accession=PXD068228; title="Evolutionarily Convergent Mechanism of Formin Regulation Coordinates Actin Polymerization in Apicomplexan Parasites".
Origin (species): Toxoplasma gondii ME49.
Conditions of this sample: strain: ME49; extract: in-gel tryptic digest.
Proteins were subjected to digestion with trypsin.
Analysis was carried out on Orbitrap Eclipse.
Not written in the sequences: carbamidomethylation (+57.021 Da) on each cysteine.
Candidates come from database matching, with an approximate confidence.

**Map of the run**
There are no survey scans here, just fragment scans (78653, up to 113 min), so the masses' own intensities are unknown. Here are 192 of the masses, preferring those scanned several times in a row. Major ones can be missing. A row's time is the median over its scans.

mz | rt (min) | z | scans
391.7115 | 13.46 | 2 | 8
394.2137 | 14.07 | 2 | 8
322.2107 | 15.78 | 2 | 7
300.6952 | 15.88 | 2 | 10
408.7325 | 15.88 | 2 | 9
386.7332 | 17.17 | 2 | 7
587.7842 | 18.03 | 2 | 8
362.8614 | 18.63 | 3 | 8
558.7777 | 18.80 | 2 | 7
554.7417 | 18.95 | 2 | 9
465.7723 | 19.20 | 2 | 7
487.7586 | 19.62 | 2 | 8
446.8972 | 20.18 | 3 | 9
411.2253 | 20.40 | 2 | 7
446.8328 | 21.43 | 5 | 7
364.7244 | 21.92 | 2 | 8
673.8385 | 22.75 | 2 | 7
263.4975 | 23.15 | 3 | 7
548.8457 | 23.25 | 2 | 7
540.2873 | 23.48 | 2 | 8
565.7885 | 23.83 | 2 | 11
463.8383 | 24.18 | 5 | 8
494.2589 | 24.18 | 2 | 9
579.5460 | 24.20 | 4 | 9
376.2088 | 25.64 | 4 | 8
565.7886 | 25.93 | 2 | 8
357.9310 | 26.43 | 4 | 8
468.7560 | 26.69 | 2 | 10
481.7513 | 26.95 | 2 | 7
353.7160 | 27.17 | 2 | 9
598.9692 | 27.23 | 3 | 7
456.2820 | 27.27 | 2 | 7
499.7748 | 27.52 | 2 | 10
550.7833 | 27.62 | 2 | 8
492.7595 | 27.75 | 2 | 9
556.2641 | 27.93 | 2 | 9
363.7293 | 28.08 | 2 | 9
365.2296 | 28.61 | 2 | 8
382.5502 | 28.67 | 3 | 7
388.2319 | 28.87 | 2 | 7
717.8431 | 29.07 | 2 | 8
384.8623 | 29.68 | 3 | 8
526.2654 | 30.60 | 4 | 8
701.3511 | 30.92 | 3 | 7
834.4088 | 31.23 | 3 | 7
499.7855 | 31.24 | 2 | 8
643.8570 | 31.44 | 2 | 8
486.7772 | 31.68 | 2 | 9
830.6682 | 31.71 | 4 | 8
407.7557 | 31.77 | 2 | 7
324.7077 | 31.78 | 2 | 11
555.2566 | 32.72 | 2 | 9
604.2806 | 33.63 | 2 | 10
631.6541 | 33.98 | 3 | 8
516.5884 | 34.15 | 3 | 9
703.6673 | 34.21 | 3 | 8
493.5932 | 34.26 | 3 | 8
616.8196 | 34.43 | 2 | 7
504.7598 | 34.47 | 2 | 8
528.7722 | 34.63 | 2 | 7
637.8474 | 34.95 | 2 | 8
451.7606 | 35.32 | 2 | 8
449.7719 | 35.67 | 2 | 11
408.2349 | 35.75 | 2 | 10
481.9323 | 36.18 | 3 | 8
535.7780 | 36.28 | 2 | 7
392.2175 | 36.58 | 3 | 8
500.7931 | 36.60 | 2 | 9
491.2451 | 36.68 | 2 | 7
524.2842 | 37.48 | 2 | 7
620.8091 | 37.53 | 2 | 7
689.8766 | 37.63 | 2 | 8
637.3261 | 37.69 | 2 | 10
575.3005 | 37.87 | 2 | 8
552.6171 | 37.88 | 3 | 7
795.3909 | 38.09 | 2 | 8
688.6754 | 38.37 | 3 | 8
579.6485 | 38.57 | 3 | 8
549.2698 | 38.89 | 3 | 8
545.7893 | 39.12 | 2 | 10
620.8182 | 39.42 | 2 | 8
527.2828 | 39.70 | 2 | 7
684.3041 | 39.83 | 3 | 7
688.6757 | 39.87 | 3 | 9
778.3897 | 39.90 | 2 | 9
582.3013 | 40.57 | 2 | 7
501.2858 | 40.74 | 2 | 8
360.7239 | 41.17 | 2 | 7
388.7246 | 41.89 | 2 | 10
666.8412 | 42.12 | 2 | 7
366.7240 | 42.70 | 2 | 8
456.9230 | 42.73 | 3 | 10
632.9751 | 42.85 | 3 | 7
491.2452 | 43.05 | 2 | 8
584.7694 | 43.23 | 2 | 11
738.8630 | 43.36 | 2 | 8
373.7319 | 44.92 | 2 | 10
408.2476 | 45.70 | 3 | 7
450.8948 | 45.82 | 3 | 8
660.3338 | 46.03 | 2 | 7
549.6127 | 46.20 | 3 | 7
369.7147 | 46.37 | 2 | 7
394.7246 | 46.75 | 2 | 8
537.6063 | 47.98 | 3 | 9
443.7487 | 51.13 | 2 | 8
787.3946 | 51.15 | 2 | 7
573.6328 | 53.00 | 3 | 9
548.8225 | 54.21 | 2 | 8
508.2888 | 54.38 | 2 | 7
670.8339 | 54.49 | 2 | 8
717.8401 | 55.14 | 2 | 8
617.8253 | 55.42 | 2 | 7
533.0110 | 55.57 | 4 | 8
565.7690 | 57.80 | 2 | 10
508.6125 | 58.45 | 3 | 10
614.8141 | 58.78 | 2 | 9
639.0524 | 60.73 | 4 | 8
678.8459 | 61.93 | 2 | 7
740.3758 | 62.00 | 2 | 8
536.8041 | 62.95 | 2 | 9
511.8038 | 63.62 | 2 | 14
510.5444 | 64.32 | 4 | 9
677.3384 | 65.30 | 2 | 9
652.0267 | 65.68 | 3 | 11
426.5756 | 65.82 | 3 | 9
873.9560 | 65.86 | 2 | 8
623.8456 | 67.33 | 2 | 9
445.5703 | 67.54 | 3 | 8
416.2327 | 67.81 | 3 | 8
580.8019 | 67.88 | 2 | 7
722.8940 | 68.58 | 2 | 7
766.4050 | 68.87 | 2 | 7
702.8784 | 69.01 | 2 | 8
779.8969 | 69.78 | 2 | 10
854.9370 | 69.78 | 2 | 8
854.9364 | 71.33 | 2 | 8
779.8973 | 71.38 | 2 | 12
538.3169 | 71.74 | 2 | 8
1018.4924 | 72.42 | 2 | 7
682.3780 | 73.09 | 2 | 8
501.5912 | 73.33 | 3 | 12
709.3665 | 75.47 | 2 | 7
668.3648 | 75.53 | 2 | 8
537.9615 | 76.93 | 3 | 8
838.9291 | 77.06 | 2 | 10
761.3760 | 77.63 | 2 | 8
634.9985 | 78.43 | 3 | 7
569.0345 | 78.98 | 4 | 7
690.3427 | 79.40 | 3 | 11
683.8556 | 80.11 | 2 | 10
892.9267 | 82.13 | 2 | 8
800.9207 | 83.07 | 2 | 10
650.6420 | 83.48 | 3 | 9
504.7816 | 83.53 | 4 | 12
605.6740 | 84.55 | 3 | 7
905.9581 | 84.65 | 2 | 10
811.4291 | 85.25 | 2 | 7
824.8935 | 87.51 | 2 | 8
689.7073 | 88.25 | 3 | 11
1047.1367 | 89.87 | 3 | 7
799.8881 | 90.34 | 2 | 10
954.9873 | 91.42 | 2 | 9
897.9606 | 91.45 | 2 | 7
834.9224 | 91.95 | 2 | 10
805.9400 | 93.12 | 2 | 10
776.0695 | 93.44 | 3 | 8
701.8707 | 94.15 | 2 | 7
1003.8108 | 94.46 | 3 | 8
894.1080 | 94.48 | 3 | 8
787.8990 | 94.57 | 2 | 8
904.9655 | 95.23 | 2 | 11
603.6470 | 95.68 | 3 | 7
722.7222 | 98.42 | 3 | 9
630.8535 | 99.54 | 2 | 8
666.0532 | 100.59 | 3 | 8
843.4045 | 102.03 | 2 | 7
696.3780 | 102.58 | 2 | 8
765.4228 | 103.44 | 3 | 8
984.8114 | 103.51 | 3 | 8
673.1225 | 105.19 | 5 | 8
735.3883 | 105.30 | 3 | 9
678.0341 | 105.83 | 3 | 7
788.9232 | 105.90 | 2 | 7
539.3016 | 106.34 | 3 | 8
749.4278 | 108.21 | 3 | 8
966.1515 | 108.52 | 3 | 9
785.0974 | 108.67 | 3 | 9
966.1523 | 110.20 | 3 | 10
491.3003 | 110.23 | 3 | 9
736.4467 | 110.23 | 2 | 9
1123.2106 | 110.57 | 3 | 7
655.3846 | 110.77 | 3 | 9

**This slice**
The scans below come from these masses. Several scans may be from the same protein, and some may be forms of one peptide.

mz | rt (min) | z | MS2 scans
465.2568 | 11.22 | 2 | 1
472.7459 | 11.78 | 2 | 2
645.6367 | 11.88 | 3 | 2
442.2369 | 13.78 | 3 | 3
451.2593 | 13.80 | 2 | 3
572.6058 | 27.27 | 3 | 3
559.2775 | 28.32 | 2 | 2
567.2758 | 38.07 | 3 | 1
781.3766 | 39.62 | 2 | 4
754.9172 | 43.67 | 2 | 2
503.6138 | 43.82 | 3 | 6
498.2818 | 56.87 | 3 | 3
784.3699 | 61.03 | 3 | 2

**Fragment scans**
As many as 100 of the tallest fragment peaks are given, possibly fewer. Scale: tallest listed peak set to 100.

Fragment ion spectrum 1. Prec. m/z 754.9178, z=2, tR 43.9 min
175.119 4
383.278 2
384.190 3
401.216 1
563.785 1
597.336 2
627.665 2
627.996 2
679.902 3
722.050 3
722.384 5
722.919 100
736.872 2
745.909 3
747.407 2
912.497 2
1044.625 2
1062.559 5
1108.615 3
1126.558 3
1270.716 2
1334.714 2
Assignments: 175.119: y1+; 401.216: y3+; 597.336: y5+; 1126.558: y10+; 563.785: y10++; 383.278: b3+; 912.497: b8+; 1108.615: b10+; 1334.714: b12+; 384.190: y3-NH3+; 1062.559: y10-CH4SO+; 1044.625: b10-CH4SO+; 1270.716: b12-CH4SO+; 722.919: parent-CH4SO++; 745.909: parent-H2O++
Assignment: LLRPM[+15.9949]EGVPVPER (prob. 90%)

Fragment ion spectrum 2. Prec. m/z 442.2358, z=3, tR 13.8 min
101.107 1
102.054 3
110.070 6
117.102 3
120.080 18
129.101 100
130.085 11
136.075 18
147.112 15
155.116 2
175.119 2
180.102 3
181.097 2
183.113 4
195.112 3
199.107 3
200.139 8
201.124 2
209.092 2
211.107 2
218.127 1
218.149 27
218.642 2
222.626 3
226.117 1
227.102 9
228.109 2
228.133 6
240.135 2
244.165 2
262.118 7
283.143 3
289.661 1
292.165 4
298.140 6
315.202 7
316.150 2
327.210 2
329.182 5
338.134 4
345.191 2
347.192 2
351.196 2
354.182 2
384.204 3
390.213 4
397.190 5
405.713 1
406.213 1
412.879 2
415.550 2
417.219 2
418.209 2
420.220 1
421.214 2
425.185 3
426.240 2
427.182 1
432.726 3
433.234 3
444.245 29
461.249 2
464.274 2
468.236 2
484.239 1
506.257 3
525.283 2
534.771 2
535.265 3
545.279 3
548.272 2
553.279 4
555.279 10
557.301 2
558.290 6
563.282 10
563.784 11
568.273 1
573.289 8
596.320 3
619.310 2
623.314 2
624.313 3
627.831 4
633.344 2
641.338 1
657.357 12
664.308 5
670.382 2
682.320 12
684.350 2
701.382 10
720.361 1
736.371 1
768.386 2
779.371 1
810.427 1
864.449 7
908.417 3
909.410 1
Assignments: 147.112: y1+; 218.149: y2+; 347.192: y3+; 444.245: y4+; 222.626: y4++; 573.289: y5+; 701.382: y6+; 351.196: y6++; 864.449: y7+; 432.726: y7++; 506.257: y8++; 534.771: y9++; 563.282: y10++; 200.139: b2+; 461.249: b5+; 624.313: b6+; 129.101: y1-H2O+; 130.085: y1-NH3+; 201.124: y2-NH3+; 329.182: y3-H2O+; 555.279: y5-H2O+; 684.350: y6-NH3+; 183.113: b2-NH3+; 240.135: b3-NH3+; 120.080: b3-H2O++; 596.320: a6+; 262.118: int(GGF); 298.140: int(PEA); 390.213: int(KGGF); 425.185: int(GGFY); 427.182: int(EPEA); 484.239: int(KEPE); 568.273: int(FYKE); 101.107: immonium K; 102.054: immonium E; 136.075: immonium Y; 563.784: y10++ iso1
Assignment: AKGGFYKEPEAK (prob. 99%)

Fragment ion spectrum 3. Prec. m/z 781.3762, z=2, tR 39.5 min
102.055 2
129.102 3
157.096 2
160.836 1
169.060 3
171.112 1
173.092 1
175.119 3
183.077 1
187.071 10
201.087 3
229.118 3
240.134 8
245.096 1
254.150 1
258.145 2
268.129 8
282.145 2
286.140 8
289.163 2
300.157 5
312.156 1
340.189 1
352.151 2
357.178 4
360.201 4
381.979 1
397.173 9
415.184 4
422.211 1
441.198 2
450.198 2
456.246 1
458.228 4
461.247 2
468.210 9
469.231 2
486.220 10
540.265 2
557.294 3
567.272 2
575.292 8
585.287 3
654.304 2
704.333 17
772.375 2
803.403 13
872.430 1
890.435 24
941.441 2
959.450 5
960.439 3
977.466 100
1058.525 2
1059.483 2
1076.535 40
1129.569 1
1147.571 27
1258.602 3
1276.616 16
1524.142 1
Assignments: 175.119: y1+; 289.163: y2+; 360.201: y3+; 461.247: y4+; 575.292: y5+; 704.333: y6+; 803.403: y7+; 890.435: y8+; 977.466: y9+; 1076.535: y10+; 1147.571: y11+; 1276.616: y12+; 187.071: b2+; 286.140: b3+; 415.184: b4+; 486.220: b5+; 585.287: b6+; 872.430: y8-H2O+; 959.450: y9-H2O+; 960.439: y9-NH3+; 1058.525: y10-H2O+; 1129.569: y11-H2O+; 1258.602: y12-H2O+; 169.060: b2-H2O+; 268.129: b3-H2O+; 397.173: b4-H2O+; 468.210: b5-H2O+; 567.272: b6-H2O+; 654.304: b7-H2O+; 102.055: a1+; 258.145: a3+; 458.228: a5+; 557.294: a6+; 772.375: parent-H2O++; 129.102: int(GV-CO); 157.096: int(GV); 171.112: int(AV); 173.092: int(TA); 183.077: int(EA-H2O); 201.087: int(EA); 229.118: int(VE); 282.145: int(VEA-H2O); 300.157: int(VEA); 357.178: int(GVEA)
Assignment: EGVEAVSSVENTANR (prob. 99%)

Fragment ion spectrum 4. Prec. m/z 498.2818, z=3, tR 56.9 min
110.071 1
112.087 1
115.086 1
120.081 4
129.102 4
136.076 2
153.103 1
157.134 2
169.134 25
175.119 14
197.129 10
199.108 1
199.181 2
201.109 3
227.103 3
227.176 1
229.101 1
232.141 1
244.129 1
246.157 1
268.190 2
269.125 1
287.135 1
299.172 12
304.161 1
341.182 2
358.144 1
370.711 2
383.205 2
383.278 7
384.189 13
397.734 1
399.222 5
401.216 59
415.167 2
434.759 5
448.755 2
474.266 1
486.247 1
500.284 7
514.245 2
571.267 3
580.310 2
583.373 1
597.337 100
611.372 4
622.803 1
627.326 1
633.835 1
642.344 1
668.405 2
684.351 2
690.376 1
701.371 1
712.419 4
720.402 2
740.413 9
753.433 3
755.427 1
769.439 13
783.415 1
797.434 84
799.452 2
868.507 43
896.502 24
Relative to scan 1, this peptide measures about 16.00 Da lighter. Recurring here: that scan's b3+, y1+, y3+ and y5+. Shifted by that mass: scan 1's b8+ to 896.502.
Assignments: 175.119: y1+; 304.161: y2+; 401.216: y3+; 201.109: y3++; 500.284: y4+; 597.337: y5+; 299.172: y5++; 753.433: y7+; 633.835: y11++; 690.376: y12++; 227.176: b2+; 383.278: b3+; 611.372: b5+; 740.413: b6+; 370.711: b6++; 797.434: b7+; 399.222: b7++; 896.502: b8+; 448.755: b8++; 287.135: y2-NH3+; 383.205: y3-H2O+; 384.189: y3-NH3+; 580.310: y5-NH3+; 199.181: a2+; 583.373: a5+; 712.419: a6+; 769.439: a7+; 868.507: a8+; 169.134: int(VP-CO); 197.129: int(VP); 199.108: int(PE-CO); 227.103: int(PE); 229.101: int(PM); 358.144: int(PME); 415.167: int(PMEG); 514.245: int(RPME); 112.087: immonium R-NH3
Assignment: LLRPMEGVPVPER (prob. 99%)

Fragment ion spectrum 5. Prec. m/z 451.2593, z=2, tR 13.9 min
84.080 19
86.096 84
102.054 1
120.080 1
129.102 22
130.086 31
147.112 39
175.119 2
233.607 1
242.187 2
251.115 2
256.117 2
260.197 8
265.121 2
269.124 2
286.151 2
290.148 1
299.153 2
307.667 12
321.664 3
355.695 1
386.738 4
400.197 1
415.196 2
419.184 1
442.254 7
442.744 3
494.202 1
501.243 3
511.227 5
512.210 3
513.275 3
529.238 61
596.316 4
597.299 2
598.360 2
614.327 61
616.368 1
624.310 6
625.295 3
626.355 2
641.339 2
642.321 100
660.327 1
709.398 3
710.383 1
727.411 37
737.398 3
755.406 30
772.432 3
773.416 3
Assignments: 147.112: y1+; 260.197: y2+; 616.368: y5+; 386.738: y6++; 286.151: b2+; 415.196: b3+; 529.238: b4+; 265.121: b4++; 642.321: b5+; 321.664: b5++; 755.406: b6+; 129.102: y1-H2O+; 130.086: y1-NH3+; 242.187: y2-H2O+; 598.360: y5-H2O+; 269.124: b2-NH3+; 511.227: b4-H2O+; 512.210: b4-NH3+; 256.117: b4-H2O++; 624.310: b5-H2O+; 625.295: b5-NH3+; 737.398: b6-H2O+; 102.054: a1+; 501.243: a4+; 614.327: a5+; 727.411: a6+; 442.254: parent-H2O++; 442.744: parent-NH3++; 400.197: int(REN); 513.275: int(RENL); 84.080: immonium K-NH3; 86.096: immonium L/I
Assignment: ERENLIK (prob. 99%)

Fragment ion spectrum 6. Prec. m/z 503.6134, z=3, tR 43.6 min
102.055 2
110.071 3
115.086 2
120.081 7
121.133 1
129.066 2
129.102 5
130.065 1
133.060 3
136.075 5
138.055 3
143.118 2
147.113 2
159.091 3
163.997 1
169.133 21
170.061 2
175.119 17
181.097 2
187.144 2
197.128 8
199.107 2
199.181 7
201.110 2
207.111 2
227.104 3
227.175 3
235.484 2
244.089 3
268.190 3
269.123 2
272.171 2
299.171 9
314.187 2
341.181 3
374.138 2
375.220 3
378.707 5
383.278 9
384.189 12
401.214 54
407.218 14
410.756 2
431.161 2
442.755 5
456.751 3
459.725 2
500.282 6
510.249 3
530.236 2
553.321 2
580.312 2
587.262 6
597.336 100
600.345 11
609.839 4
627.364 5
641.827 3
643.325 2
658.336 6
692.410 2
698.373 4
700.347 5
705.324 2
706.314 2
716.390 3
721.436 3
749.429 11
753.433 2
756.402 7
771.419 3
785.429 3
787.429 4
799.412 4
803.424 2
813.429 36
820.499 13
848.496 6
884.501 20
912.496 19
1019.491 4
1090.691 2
The same neutral mass as scan 1, in a different charge state and at about the same time. Recurring here: scan 1's b3+, b8+, y1+, y3+ and y5+.
Assignments: 175.119: y1+; 401.214: y3+; 201.110: y3++; 500.282: y4+; 597.336: y5+; 299.171: y5++; 641.827: y11++; 698.373: y12++; 227.175: b2+; 383.278: b3+; 627.364: b5+; 314.187: b5++; 756.402: b6+; 378.707: b6++; 813.429: b7+; 407.218: b7++; 912.496: b8+; 456.751: b8++; 384.189: y3-NH3+; 580.312: y5-NH3+; 692.410: b6-CH4SO+; 749.429: b7-CH4SO+; 848.496: b8-CH4SO+; 199.181: a2+; 785.429: a7+; 884.501: a8+; 169.133: int(VP-CO); 197.128: int(VP); 199.107: int(PE-CO); 227.104: int(PE); 374.138: int(PM[+15.9949]E); 431.161: int(PM[+15.9949]EG); 530.236: int(RPM[+15.9949]E); 102.055: immonium E
Assignment: LLRPM[+15.9949]EGVPVPER (prob. 99%)

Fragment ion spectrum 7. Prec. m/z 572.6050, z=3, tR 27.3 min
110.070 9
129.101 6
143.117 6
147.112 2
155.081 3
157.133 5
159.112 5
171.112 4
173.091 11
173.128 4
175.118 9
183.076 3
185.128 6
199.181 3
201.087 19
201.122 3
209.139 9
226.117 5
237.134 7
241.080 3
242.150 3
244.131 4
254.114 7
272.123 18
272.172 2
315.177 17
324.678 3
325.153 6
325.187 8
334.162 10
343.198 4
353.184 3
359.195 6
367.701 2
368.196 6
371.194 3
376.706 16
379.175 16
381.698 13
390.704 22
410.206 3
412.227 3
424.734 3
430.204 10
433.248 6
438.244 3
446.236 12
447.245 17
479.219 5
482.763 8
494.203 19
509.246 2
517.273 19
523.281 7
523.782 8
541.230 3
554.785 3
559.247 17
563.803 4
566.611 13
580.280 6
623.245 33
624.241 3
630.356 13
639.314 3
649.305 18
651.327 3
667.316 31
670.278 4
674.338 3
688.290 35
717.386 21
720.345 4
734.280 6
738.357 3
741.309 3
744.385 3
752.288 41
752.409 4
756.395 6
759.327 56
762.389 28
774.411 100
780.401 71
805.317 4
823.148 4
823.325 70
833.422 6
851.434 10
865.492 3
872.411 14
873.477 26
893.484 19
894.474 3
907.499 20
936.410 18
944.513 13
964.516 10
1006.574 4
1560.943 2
Assignments: 175.118: y1+; 379.175: y3+; 494.203: y4+; 623.245: y5+; 752.288: y6+; 823.325: y7+; 936.410: y8+; 244.131: b2+; 509.246: b5+; 580.280: b6+; 667.316: b7+; 334.162: b7++; 780.401: b8+; 390.704: b8++; 893.484: b9+; 447.245: b9++; 964.516: b10+; 482.763: b10++; 315.177: y3-CH4SO+; 430.204: y4-CH4SO+; 559.247: y5-CH4SO+; 688.290: y6-CH4SO+; 734.280: y6-H2O+; 759.327: y7-CH4SO+; 805.317: y7-H2O+; 872.411: y8-CH4SO+; 226.117: b2-H2O+; 649.305: b7-H2O+; 325.153: b7-H2O++; 762.389: b8-H2O+; 381.698: b8-H2O++; 438.244: b9-H2O++; 752.409: a8+; 865.492: a9+; 157.133: int(LA-CO); 173.128: int(SI-CO); 185.128: int(LA); 201.122: int(SI); 343.198: int(AASI); 110.070: immonium H
Assignment: KDHGAASILAEEDGM[+15.9949]R (prob. 99%)
Probably co-isolated: EAAVGSLASSPR, charge 2, m/z 572.80; its peaks: 201.087: b2+; 272.123: b3+; 272.172: y2+; 371.194: b4+; 446.236: y4+; 517.273: y5+; 630.356: y6+; 717.386: y7+; 774.411: y8+; 873.477: y9+; 944.513: y10+

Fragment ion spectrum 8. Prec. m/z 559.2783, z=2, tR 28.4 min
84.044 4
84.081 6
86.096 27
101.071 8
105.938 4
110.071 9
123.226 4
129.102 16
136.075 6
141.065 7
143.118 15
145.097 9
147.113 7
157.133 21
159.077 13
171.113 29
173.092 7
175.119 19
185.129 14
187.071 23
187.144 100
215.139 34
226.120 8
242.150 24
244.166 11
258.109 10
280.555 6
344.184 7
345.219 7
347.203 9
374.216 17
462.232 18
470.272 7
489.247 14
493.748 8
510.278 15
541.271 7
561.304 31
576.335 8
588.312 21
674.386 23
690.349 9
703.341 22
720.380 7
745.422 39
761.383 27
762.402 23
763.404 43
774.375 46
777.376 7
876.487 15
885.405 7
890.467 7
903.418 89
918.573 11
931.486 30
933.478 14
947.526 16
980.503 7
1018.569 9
Assignments: 175.119: y1+; 374.216: y3+; 489.247: y4+; 588.312: y5+; 703.341: y6+; 774.375: y7+; 903.418: y8+; 215.139: b2+; 344.184: b3+; 885.405: y8-H2O+; 187.144: a2+; 84.044: immonium E-H2O; 86.096: immonium L/I; 101.071: immonium Q
Assignment: TLEADVDQAR (prob. 99%)

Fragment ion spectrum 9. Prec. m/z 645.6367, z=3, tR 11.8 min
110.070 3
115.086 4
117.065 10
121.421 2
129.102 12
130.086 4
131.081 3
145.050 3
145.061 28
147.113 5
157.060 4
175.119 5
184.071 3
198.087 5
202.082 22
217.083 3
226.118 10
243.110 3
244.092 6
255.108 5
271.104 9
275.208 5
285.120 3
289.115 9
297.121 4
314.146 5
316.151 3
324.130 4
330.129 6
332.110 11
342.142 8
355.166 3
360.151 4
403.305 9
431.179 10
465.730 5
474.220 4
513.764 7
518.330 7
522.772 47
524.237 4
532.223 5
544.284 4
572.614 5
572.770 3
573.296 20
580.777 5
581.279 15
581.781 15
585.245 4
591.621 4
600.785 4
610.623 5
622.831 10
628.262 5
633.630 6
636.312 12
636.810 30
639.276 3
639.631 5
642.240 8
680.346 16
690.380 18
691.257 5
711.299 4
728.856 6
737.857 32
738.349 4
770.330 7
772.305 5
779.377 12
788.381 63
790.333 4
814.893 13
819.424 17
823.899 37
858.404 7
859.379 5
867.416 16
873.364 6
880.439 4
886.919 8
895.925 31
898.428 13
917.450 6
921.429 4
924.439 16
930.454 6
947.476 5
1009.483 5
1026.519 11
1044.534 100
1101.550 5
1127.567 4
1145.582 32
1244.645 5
Assignments: 147.113: y1+; 275.208: y2+; 403.305: y3+; 518.330: y4+; 690.380: y6+; 819.424: y7+; 947.476: y8+; 1044.534: y9+; 522.772: y9++; 1145.582: y10+; 573.296: y10++; 1244.645: y11+; 622.831: y11++; 680.346: y12++; 737.857: y13++; 788.381: y14++; 823.899: y15++; 867.416: y16++; 895.925: y17++; 924.439: y18++; 145.061: b2+; 202.082: b3+; 289.115: b4+; 360.151: b5+; 691.257: b8+; 790.333: b9+; 129.102: y1-H2O+; 130.086: y1-NH3+; 930.454: y8-NH3+; 465.730: y8-NH3++; 1026.519: y9-H2O+; 513.764: y9-H2O++; 1127.567: y10-H2O+; 728.856: y13-H2O++; 779.377: y14-H2O++; 814.893: y15-H2O++; 858.404: y16-H2O++; 886.919: y17-H2O++; 184.071: b3-H2O+; 271.104: b4-H2O+; 342.142: b5-H2O+; 772.305: b9-H2O+; 873.364: b10-H2O+; 117.065: a2+; 639.631: parent-H2O+++; 217.083: int(TD); 226.118: int(PQ); 316.151: int(DVT); 330.129: int(DDV); 332.110: int(TDD); 431.179: int(TDDV); 642.240: int(PQEGDD)
Assignment: SGGSATDDVTPQEGDDKKK (prob. 99%)

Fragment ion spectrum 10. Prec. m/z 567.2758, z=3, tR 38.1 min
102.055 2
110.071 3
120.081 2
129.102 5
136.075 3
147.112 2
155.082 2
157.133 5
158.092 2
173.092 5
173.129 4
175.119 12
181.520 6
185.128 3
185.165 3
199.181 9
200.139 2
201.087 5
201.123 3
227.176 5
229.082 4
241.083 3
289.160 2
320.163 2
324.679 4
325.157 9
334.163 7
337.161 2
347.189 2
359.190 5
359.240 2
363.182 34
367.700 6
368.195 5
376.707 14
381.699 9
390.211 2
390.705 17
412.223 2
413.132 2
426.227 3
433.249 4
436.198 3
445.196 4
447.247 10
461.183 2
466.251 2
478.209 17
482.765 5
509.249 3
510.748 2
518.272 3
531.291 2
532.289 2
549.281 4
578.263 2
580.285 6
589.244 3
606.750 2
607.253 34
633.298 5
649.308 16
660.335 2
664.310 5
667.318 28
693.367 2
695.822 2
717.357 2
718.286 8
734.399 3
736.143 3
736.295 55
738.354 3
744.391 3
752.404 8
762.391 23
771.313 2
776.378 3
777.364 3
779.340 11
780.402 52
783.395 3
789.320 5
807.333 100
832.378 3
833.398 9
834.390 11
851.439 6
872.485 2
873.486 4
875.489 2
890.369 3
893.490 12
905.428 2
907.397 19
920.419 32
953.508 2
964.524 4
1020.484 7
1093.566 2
Relative to scan 7, the neutral mass is about 15.99 Da lighter. The peaks in common include scan 7's b7++, b8+, b8++, b9+, b9++, b10+, b10++ and y1+. Shifted by that mass: that scan's y3+ to 363.182, y4+ to 478.209, y5+ to 607.253, y6+ to 736.295, y7+ to 807.333.
Assignments: 175.119: y1+; 363.182: y3+; 478.209: y4+; 607.253: y5+; 736.295: y6+; 807.333: y7+; 920.419: y8+; 509.249: b5+; 580.285: b6+; 667.318: b7+; 334.163: b7++; 780.402: b8+; 390.705: b8++; 893.490: b9+; 447.247: b9++; 964.524: b10+; 482.765: b10++; 1093.566: b11+; 158.092: y1-NH3+; 461.183: y4-NH3+; 589.244: y5-H2O+; 718.286: y6-H2O+; 789.320: y7-H2O+; 777.364: y15-H2O++; 649.308: b7-H2O+; 325.157: b7-H2O++; 762.391: b8-H2O+; 381.699: b8-H2O++; 752.404: a8+; 157.133: int(LA-CO); 173.092: int(AE-CO); 173.129: int(SI-CO); 185.128: int(LA); 199.181: int(IL-CO); 201.087: int(AE); 201.123: int(SI); 227.176: int(IL); 337.161: int(HGAA); 102.055: immonium E; 110.071: immonium H
Assignment: KDHGAASILAEEDGMR (prob. 99%)

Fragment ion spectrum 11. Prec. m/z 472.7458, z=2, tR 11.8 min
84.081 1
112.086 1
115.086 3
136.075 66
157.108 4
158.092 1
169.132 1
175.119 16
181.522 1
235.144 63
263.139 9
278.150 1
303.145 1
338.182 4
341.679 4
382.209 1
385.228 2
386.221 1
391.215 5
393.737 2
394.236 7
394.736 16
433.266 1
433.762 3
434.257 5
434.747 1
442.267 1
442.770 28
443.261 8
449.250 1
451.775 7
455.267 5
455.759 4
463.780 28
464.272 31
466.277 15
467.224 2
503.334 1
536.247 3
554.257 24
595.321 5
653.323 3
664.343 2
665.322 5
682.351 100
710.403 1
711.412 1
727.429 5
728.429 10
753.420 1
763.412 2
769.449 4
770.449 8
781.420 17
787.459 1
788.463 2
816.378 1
Assignments: 466.277: y3+; 595.321: y4+; 682.351: y5+; 341.679: y5++; 781.420: y6+; 391.215: y6++; 263.139: b2+; 449.250: y3-NH3+; 664.343: y5-H2O+; 665.322: y5-NH3+; 763.412: y6-H2O+; 382.209: y6-H2O++; 235.144: a2+; 536.247: int(SEYR); 84.081: immonium K-NH3; 112.086: immonium R-NH3; 136.075: immonium Y
Assignment: YVSEYRK (prob. 98%)

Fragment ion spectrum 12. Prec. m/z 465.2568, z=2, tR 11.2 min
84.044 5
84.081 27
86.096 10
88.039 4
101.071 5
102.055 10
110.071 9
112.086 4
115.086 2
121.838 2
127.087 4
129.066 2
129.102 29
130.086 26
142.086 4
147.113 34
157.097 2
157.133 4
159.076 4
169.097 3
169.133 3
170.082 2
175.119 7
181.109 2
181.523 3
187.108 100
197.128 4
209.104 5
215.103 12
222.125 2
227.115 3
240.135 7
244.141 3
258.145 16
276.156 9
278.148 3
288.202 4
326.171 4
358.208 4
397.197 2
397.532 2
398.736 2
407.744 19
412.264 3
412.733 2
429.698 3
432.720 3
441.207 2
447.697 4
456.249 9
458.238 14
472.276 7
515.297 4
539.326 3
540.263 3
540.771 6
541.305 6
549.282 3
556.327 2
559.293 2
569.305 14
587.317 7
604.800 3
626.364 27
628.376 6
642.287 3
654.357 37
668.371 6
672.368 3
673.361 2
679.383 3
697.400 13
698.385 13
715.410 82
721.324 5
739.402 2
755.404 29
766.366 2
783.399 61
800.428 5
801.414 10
Assignments: 147.113: y1+; 276.156: y2+; 472.276: y4+; 628.376: y5+; 715.410: y6+; 358.208: y6++; 407.744: y7++; 215.103: b2+; 458.238: b4+; 278.148: b5++; 654.357: b6+; 783.399: b7+; 129.102: y1-H2O+; 130.086: y1-NH3+; 258.145: y2-H2O+; 697.400: y6-H2O+; 698.385: y6-NH3+; 398.736: y7-H2O++; 441.207: b4-NH3+; 766.366: b7-NH3+; 88.039: a1+; 187.108: a2+; 626.364: a6+; 755.404: a7+; 456.249: parent-H2O++; 169.133: int(PV-CO); 197.128: int(PV); 244.141: int(SR); 326.171: int(PVE); 84.044: immonium E-H2O; 84.081: immonium K-NH3; 102.055: immonium E; 112.086: immonium R-NH3
Assignment: DVSRPVEK (prob. 99%)

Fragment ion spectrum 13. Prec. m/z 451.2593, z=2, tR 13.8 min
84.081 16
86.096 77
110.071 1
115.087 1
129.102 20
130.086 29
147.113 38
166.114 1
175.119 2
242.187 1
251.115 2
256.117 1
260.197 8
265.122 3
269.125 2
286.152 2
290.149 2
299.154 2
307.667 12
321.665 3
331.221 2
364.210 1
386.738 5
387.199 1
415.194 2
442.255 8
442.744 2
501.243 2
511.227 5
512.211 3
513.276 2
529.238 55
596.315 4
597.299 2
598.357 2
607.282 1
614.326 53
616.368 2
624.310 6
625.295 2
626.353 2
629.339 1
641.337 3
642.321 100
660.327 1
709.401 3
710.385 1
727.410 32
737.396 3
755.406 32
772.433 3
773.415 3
The same precursor as scan 5 and at about the same time. The peaks in common include scan 5's b4++, b5+, b5++, b6+, y1+, y2+, y5+ and y6++.
Assignments: 147.113: y1+; 260.197: y2+; 616.368: y5+; 386.738: y6++; 286.152: b2+; 415.194: b3+; 529.238: b4+; 265.122: b4++; 642.321: b5+; 321.665: b5++; 755.406: b6+; 129.102: y1-H2O+; 130.086: y1-NH3+; 242.187: y2-H2O+; 598.357: y5-H2O+; 269.125: b2-NH3+; 511.227: b4-H2O+; 512.211: b4-NH3+; 256.117: b4-H2O++; 624.310: b5-H2O+; 625.295: b5-NH3+; 737.396: b6-H2O+; 387.199: a3+; 501.243: a4+; 614.326: a5+; 727.410: a6+; 442.255: parent-H2O++; 442.744: parent-NH3++; 513.276: int(RENL); 84.081: immonium K-NH3; 86.096: immonium L/I
Assignment: ERENLIK (prob. 99%)

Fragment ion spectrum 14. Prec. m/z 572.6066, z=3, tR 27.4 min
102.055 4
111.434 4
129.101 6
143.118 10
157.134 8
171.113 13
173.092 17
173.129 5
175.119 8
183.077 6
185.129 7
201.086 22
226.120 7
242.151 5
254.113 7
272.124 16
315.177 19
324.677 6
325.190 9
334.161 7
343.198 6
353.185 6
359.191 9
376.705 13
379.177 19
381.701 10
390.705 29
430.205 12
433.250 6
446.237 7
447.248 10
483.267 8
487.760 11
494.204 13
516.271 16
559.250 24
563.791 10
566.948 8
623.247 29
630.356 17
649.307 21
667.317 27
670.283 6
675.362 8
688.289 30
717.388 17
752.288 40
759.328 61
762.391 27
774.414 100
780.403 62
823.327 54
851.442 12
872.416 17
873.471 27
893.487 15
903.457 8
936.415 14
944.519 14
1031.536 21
The same precursor as scan 7 and at about the same time. The peaks in common include that scan's b9++, y1+, y3+, y4+, y5+, y6+, y7+ and y8+.
Assignments: 175.119: y1+; 379.177: y3+; 494.204: y4+; 623.247: y5+; 752.288: y6+; 823.327: y7+; 936.415: y8+; 667.317: b7+; 334.161: b7++; 780.403: b8+; 390.705: b8++; 893.487: b9+; 447.248: b9++; 315.177: y3-CH4SO+; 430.205: y4-CH4SO+; 559.250: y5-CH4SO+; 688.289: y6-CH4SO+; 759.328: y7-CH4SO+; 872.416: y8-CH4SO+; 226.120: b2-H2O+; 649.307: b7-H2O+; 762.391: b8-H2O+; 381.701: b8-H2O++; 343.198: int(AASI); 102.055: immonium E
Assignment: KDHGAASILAEEDGM[+15.9949]R (prob. 99%)
Probably co-isolated: EAAVGSLASSPR, charge 2, m/z 572.80; its peaks: 201.086: b2+; 272.124: b3+; 446.237: y4+; 630.356: y6+; 717.388: y7+; 774.414: y8+; 944.519: y10+

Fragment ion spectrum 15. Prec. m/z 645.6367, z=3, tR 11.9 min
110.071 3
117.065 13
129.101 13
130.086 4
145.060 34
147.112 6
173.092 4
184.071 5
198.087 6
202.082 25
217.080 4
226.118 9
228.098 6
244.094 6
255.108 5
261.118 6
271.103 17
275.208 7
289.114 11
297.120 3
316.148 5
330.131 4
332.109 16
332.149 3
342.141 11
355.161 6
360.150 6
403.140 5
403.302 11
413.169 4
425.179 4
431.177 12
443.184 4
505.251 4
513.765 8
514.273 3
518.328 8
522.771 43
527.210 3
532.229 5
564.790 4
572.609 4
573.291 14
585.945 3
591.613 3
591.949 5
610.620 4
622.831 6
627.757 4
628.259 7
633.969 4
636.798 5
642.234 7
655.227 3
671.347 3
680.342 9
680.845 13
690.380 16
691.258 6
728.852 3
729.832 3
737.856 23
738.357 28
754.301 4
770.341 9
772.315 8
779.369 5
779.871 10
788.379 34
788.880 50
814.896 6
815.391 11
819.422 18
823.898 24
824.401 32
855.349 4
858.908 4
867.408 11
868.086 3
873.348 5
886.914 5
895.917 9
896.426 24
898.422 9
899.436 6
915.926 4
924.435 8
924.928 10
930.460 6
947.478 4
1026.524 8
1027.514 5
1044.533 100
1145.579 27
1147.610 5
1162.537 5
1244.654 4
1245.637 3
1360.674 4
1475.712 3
The same precursor as scan 9 and at about the same time. Shared peaks include that scan's y11++, y12++, y13++, y14++, y15++, y16++, y17++ and y18++.
Assignments: 147.112: y1+; 275.208: y2+; 403.302: y3+; 518.328: y4+; 690.380: y6+; 819.422: y7+; 947.478: y8+; 1044.533: y9+; 522.771: y9++; 1145.579: y10+; 573.291: y10++; 1244.654: y11+; 622.831: y11++; 680.342: y12++; 737.856: y13++; 788.379: y14++; 823.898: y15++; 867.408: y16++; 895.917: y17++; 924.435: y18++; 145.060: b2+; 202.082: b3+; 289.114: b4+; 360.150: b5+; 691.258: b8+; 129.101: y1-H2O+; 130.086: y1-NH3+; 930.460: y8-NH3+; 1026.524: y9-H2O+; 1027.514: y9-NH3+; 513.765: y9-H2O++; 728.852: y13-H2O++; 779.369: y14-H2O++; 779.871: y14-NH3++; 814.896: y15-H2O++; 815.391: y15-NH3++; 858.908: y16-NH3++; 886.914: y17-H2O++; 915.926: y18-NH3++; 184.071: b3-H2O+; 271.103: b4-H2O+; 342.141: b5-H2O+; 443.184: b6-H2O+; 772.315: b9-H2O+; 873.348: b10-H2O+; 117.065: a2+; 261.118: a4+; 173.092: int(AT); 217.080: int(TD); 226.118: int(PQ); 316.148: int(DVT); 330.131: int(DDV); 332.109: int(TDD); 355.161: int(PQE); 431.177: int(TDDV); 527.210: int(PQEGD); 642.234: int(PQEGDD); 680.845: y12++ iso1; 738.357: y13++ iso1; 788.880: y14++ iso1; 824.401: y15++ iso1; 924.928: y18++ iso1
Assignment: SGGSATDDVTPQEGDDKKK (prob. 99%)

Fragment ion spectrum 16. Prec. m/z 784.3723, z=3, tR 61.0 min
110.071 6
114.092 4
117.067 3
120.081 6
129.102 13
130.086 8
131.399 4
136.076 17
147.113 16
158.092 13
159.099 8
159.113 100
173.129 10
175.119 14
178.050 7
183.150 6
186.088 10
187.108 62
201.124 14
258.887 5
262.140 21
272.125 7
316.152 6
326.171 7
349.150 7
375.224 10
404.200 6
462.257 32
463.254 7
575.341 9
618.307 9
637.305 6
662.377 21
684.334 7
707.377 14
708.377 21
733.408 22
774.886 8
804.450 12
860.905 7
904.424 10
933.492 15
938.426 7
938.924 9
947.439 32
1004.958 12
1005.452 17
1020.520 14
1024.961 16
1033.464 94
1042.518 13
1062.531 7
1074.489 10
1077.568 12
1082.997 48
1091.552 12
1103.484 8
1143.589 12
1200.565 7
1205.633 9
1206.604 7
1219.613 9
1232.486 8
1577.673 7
Assignments: 147.113: y1+; 262.140: y2+; 375.224: y3+; 462.257: y4+; 575.341: y5+; 662.377: y6+; 733.408: y7+; 804.450: y8+; 933.492: y9+; 1062.531: y10+; 947.439: y18++; 1004.958: y19++; 1033.464: y20++; 1082.997: y21++; 187.108: b2+; 129.102: y1-H2O+; 130.086: y1-NH3+; 938.426: y18-H2O++; 938.924: y18-NH3++; 1074.489: y21-NH3++; 159.113: a2+; 173.129: int(SI-CO); 201.124: int(SI); 272.125: int(VGD); 316.152: int(SLD); 1005.452: y19++ iso1
Assignment: SVVGDSSGDREAEEEAASISLDK (prob. 90%)

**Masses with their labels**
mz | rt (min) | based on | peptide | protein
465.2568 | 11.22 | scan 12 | DVSRPVEK | SAP18
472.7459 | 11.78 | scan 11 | YVSEYRK | RPL7
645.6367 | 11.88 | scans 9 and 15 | SGGSATDDVTPQEGDDKKK | SAP18
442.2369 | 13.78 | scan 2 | AKGGFYKEPEAK | RPL7
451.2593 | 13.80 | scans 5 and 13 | ERENLIK | RPL7
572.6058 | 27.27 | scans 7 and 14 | KDHGAASILAEEDGM[+15.9949]R | SAP18
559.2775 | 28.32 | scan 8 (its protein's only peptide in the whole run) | TLEADVDQAR | Microtubule-associated protein RP/EB family, putative (S8G6B6) (rests on one peptide)
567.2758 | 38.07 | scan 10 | KDHGAASILAEEDGMR | SAP18
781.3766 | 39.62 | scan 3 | EGVEAVSSVENTANR | SAP18
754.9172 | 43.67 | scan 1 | LLRPM[+15.9949]EGVPVPER | RPL7
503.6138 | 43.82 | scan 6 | LLRPM[+15.9949]EGVPVPER | RPL7
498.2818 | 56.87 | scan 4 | LLRPMEGVPVPER | RPL7
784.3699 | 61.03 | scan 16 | SVVGDSSGDREAEEEAASISLDK | SAP18

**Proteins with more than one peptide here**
- Scans 1, 2, 4, 5, 6, 11 and 13: 4 peptides of Ribosomal protein RPL7 (RPL7, A0A125YUF7). These scans cover residues 9-21, 61-74 and 81-92 of its 258 residues.
- Scans 3, 7, 9, 10, 12, 14, 15 and 16: 5 peptides of Sin3-associated polypeptide SAP18 (SAP18, S8F3I3). These scans cover residues 644-666, 679-697, 729-744 and 767-789 of its 868 residues.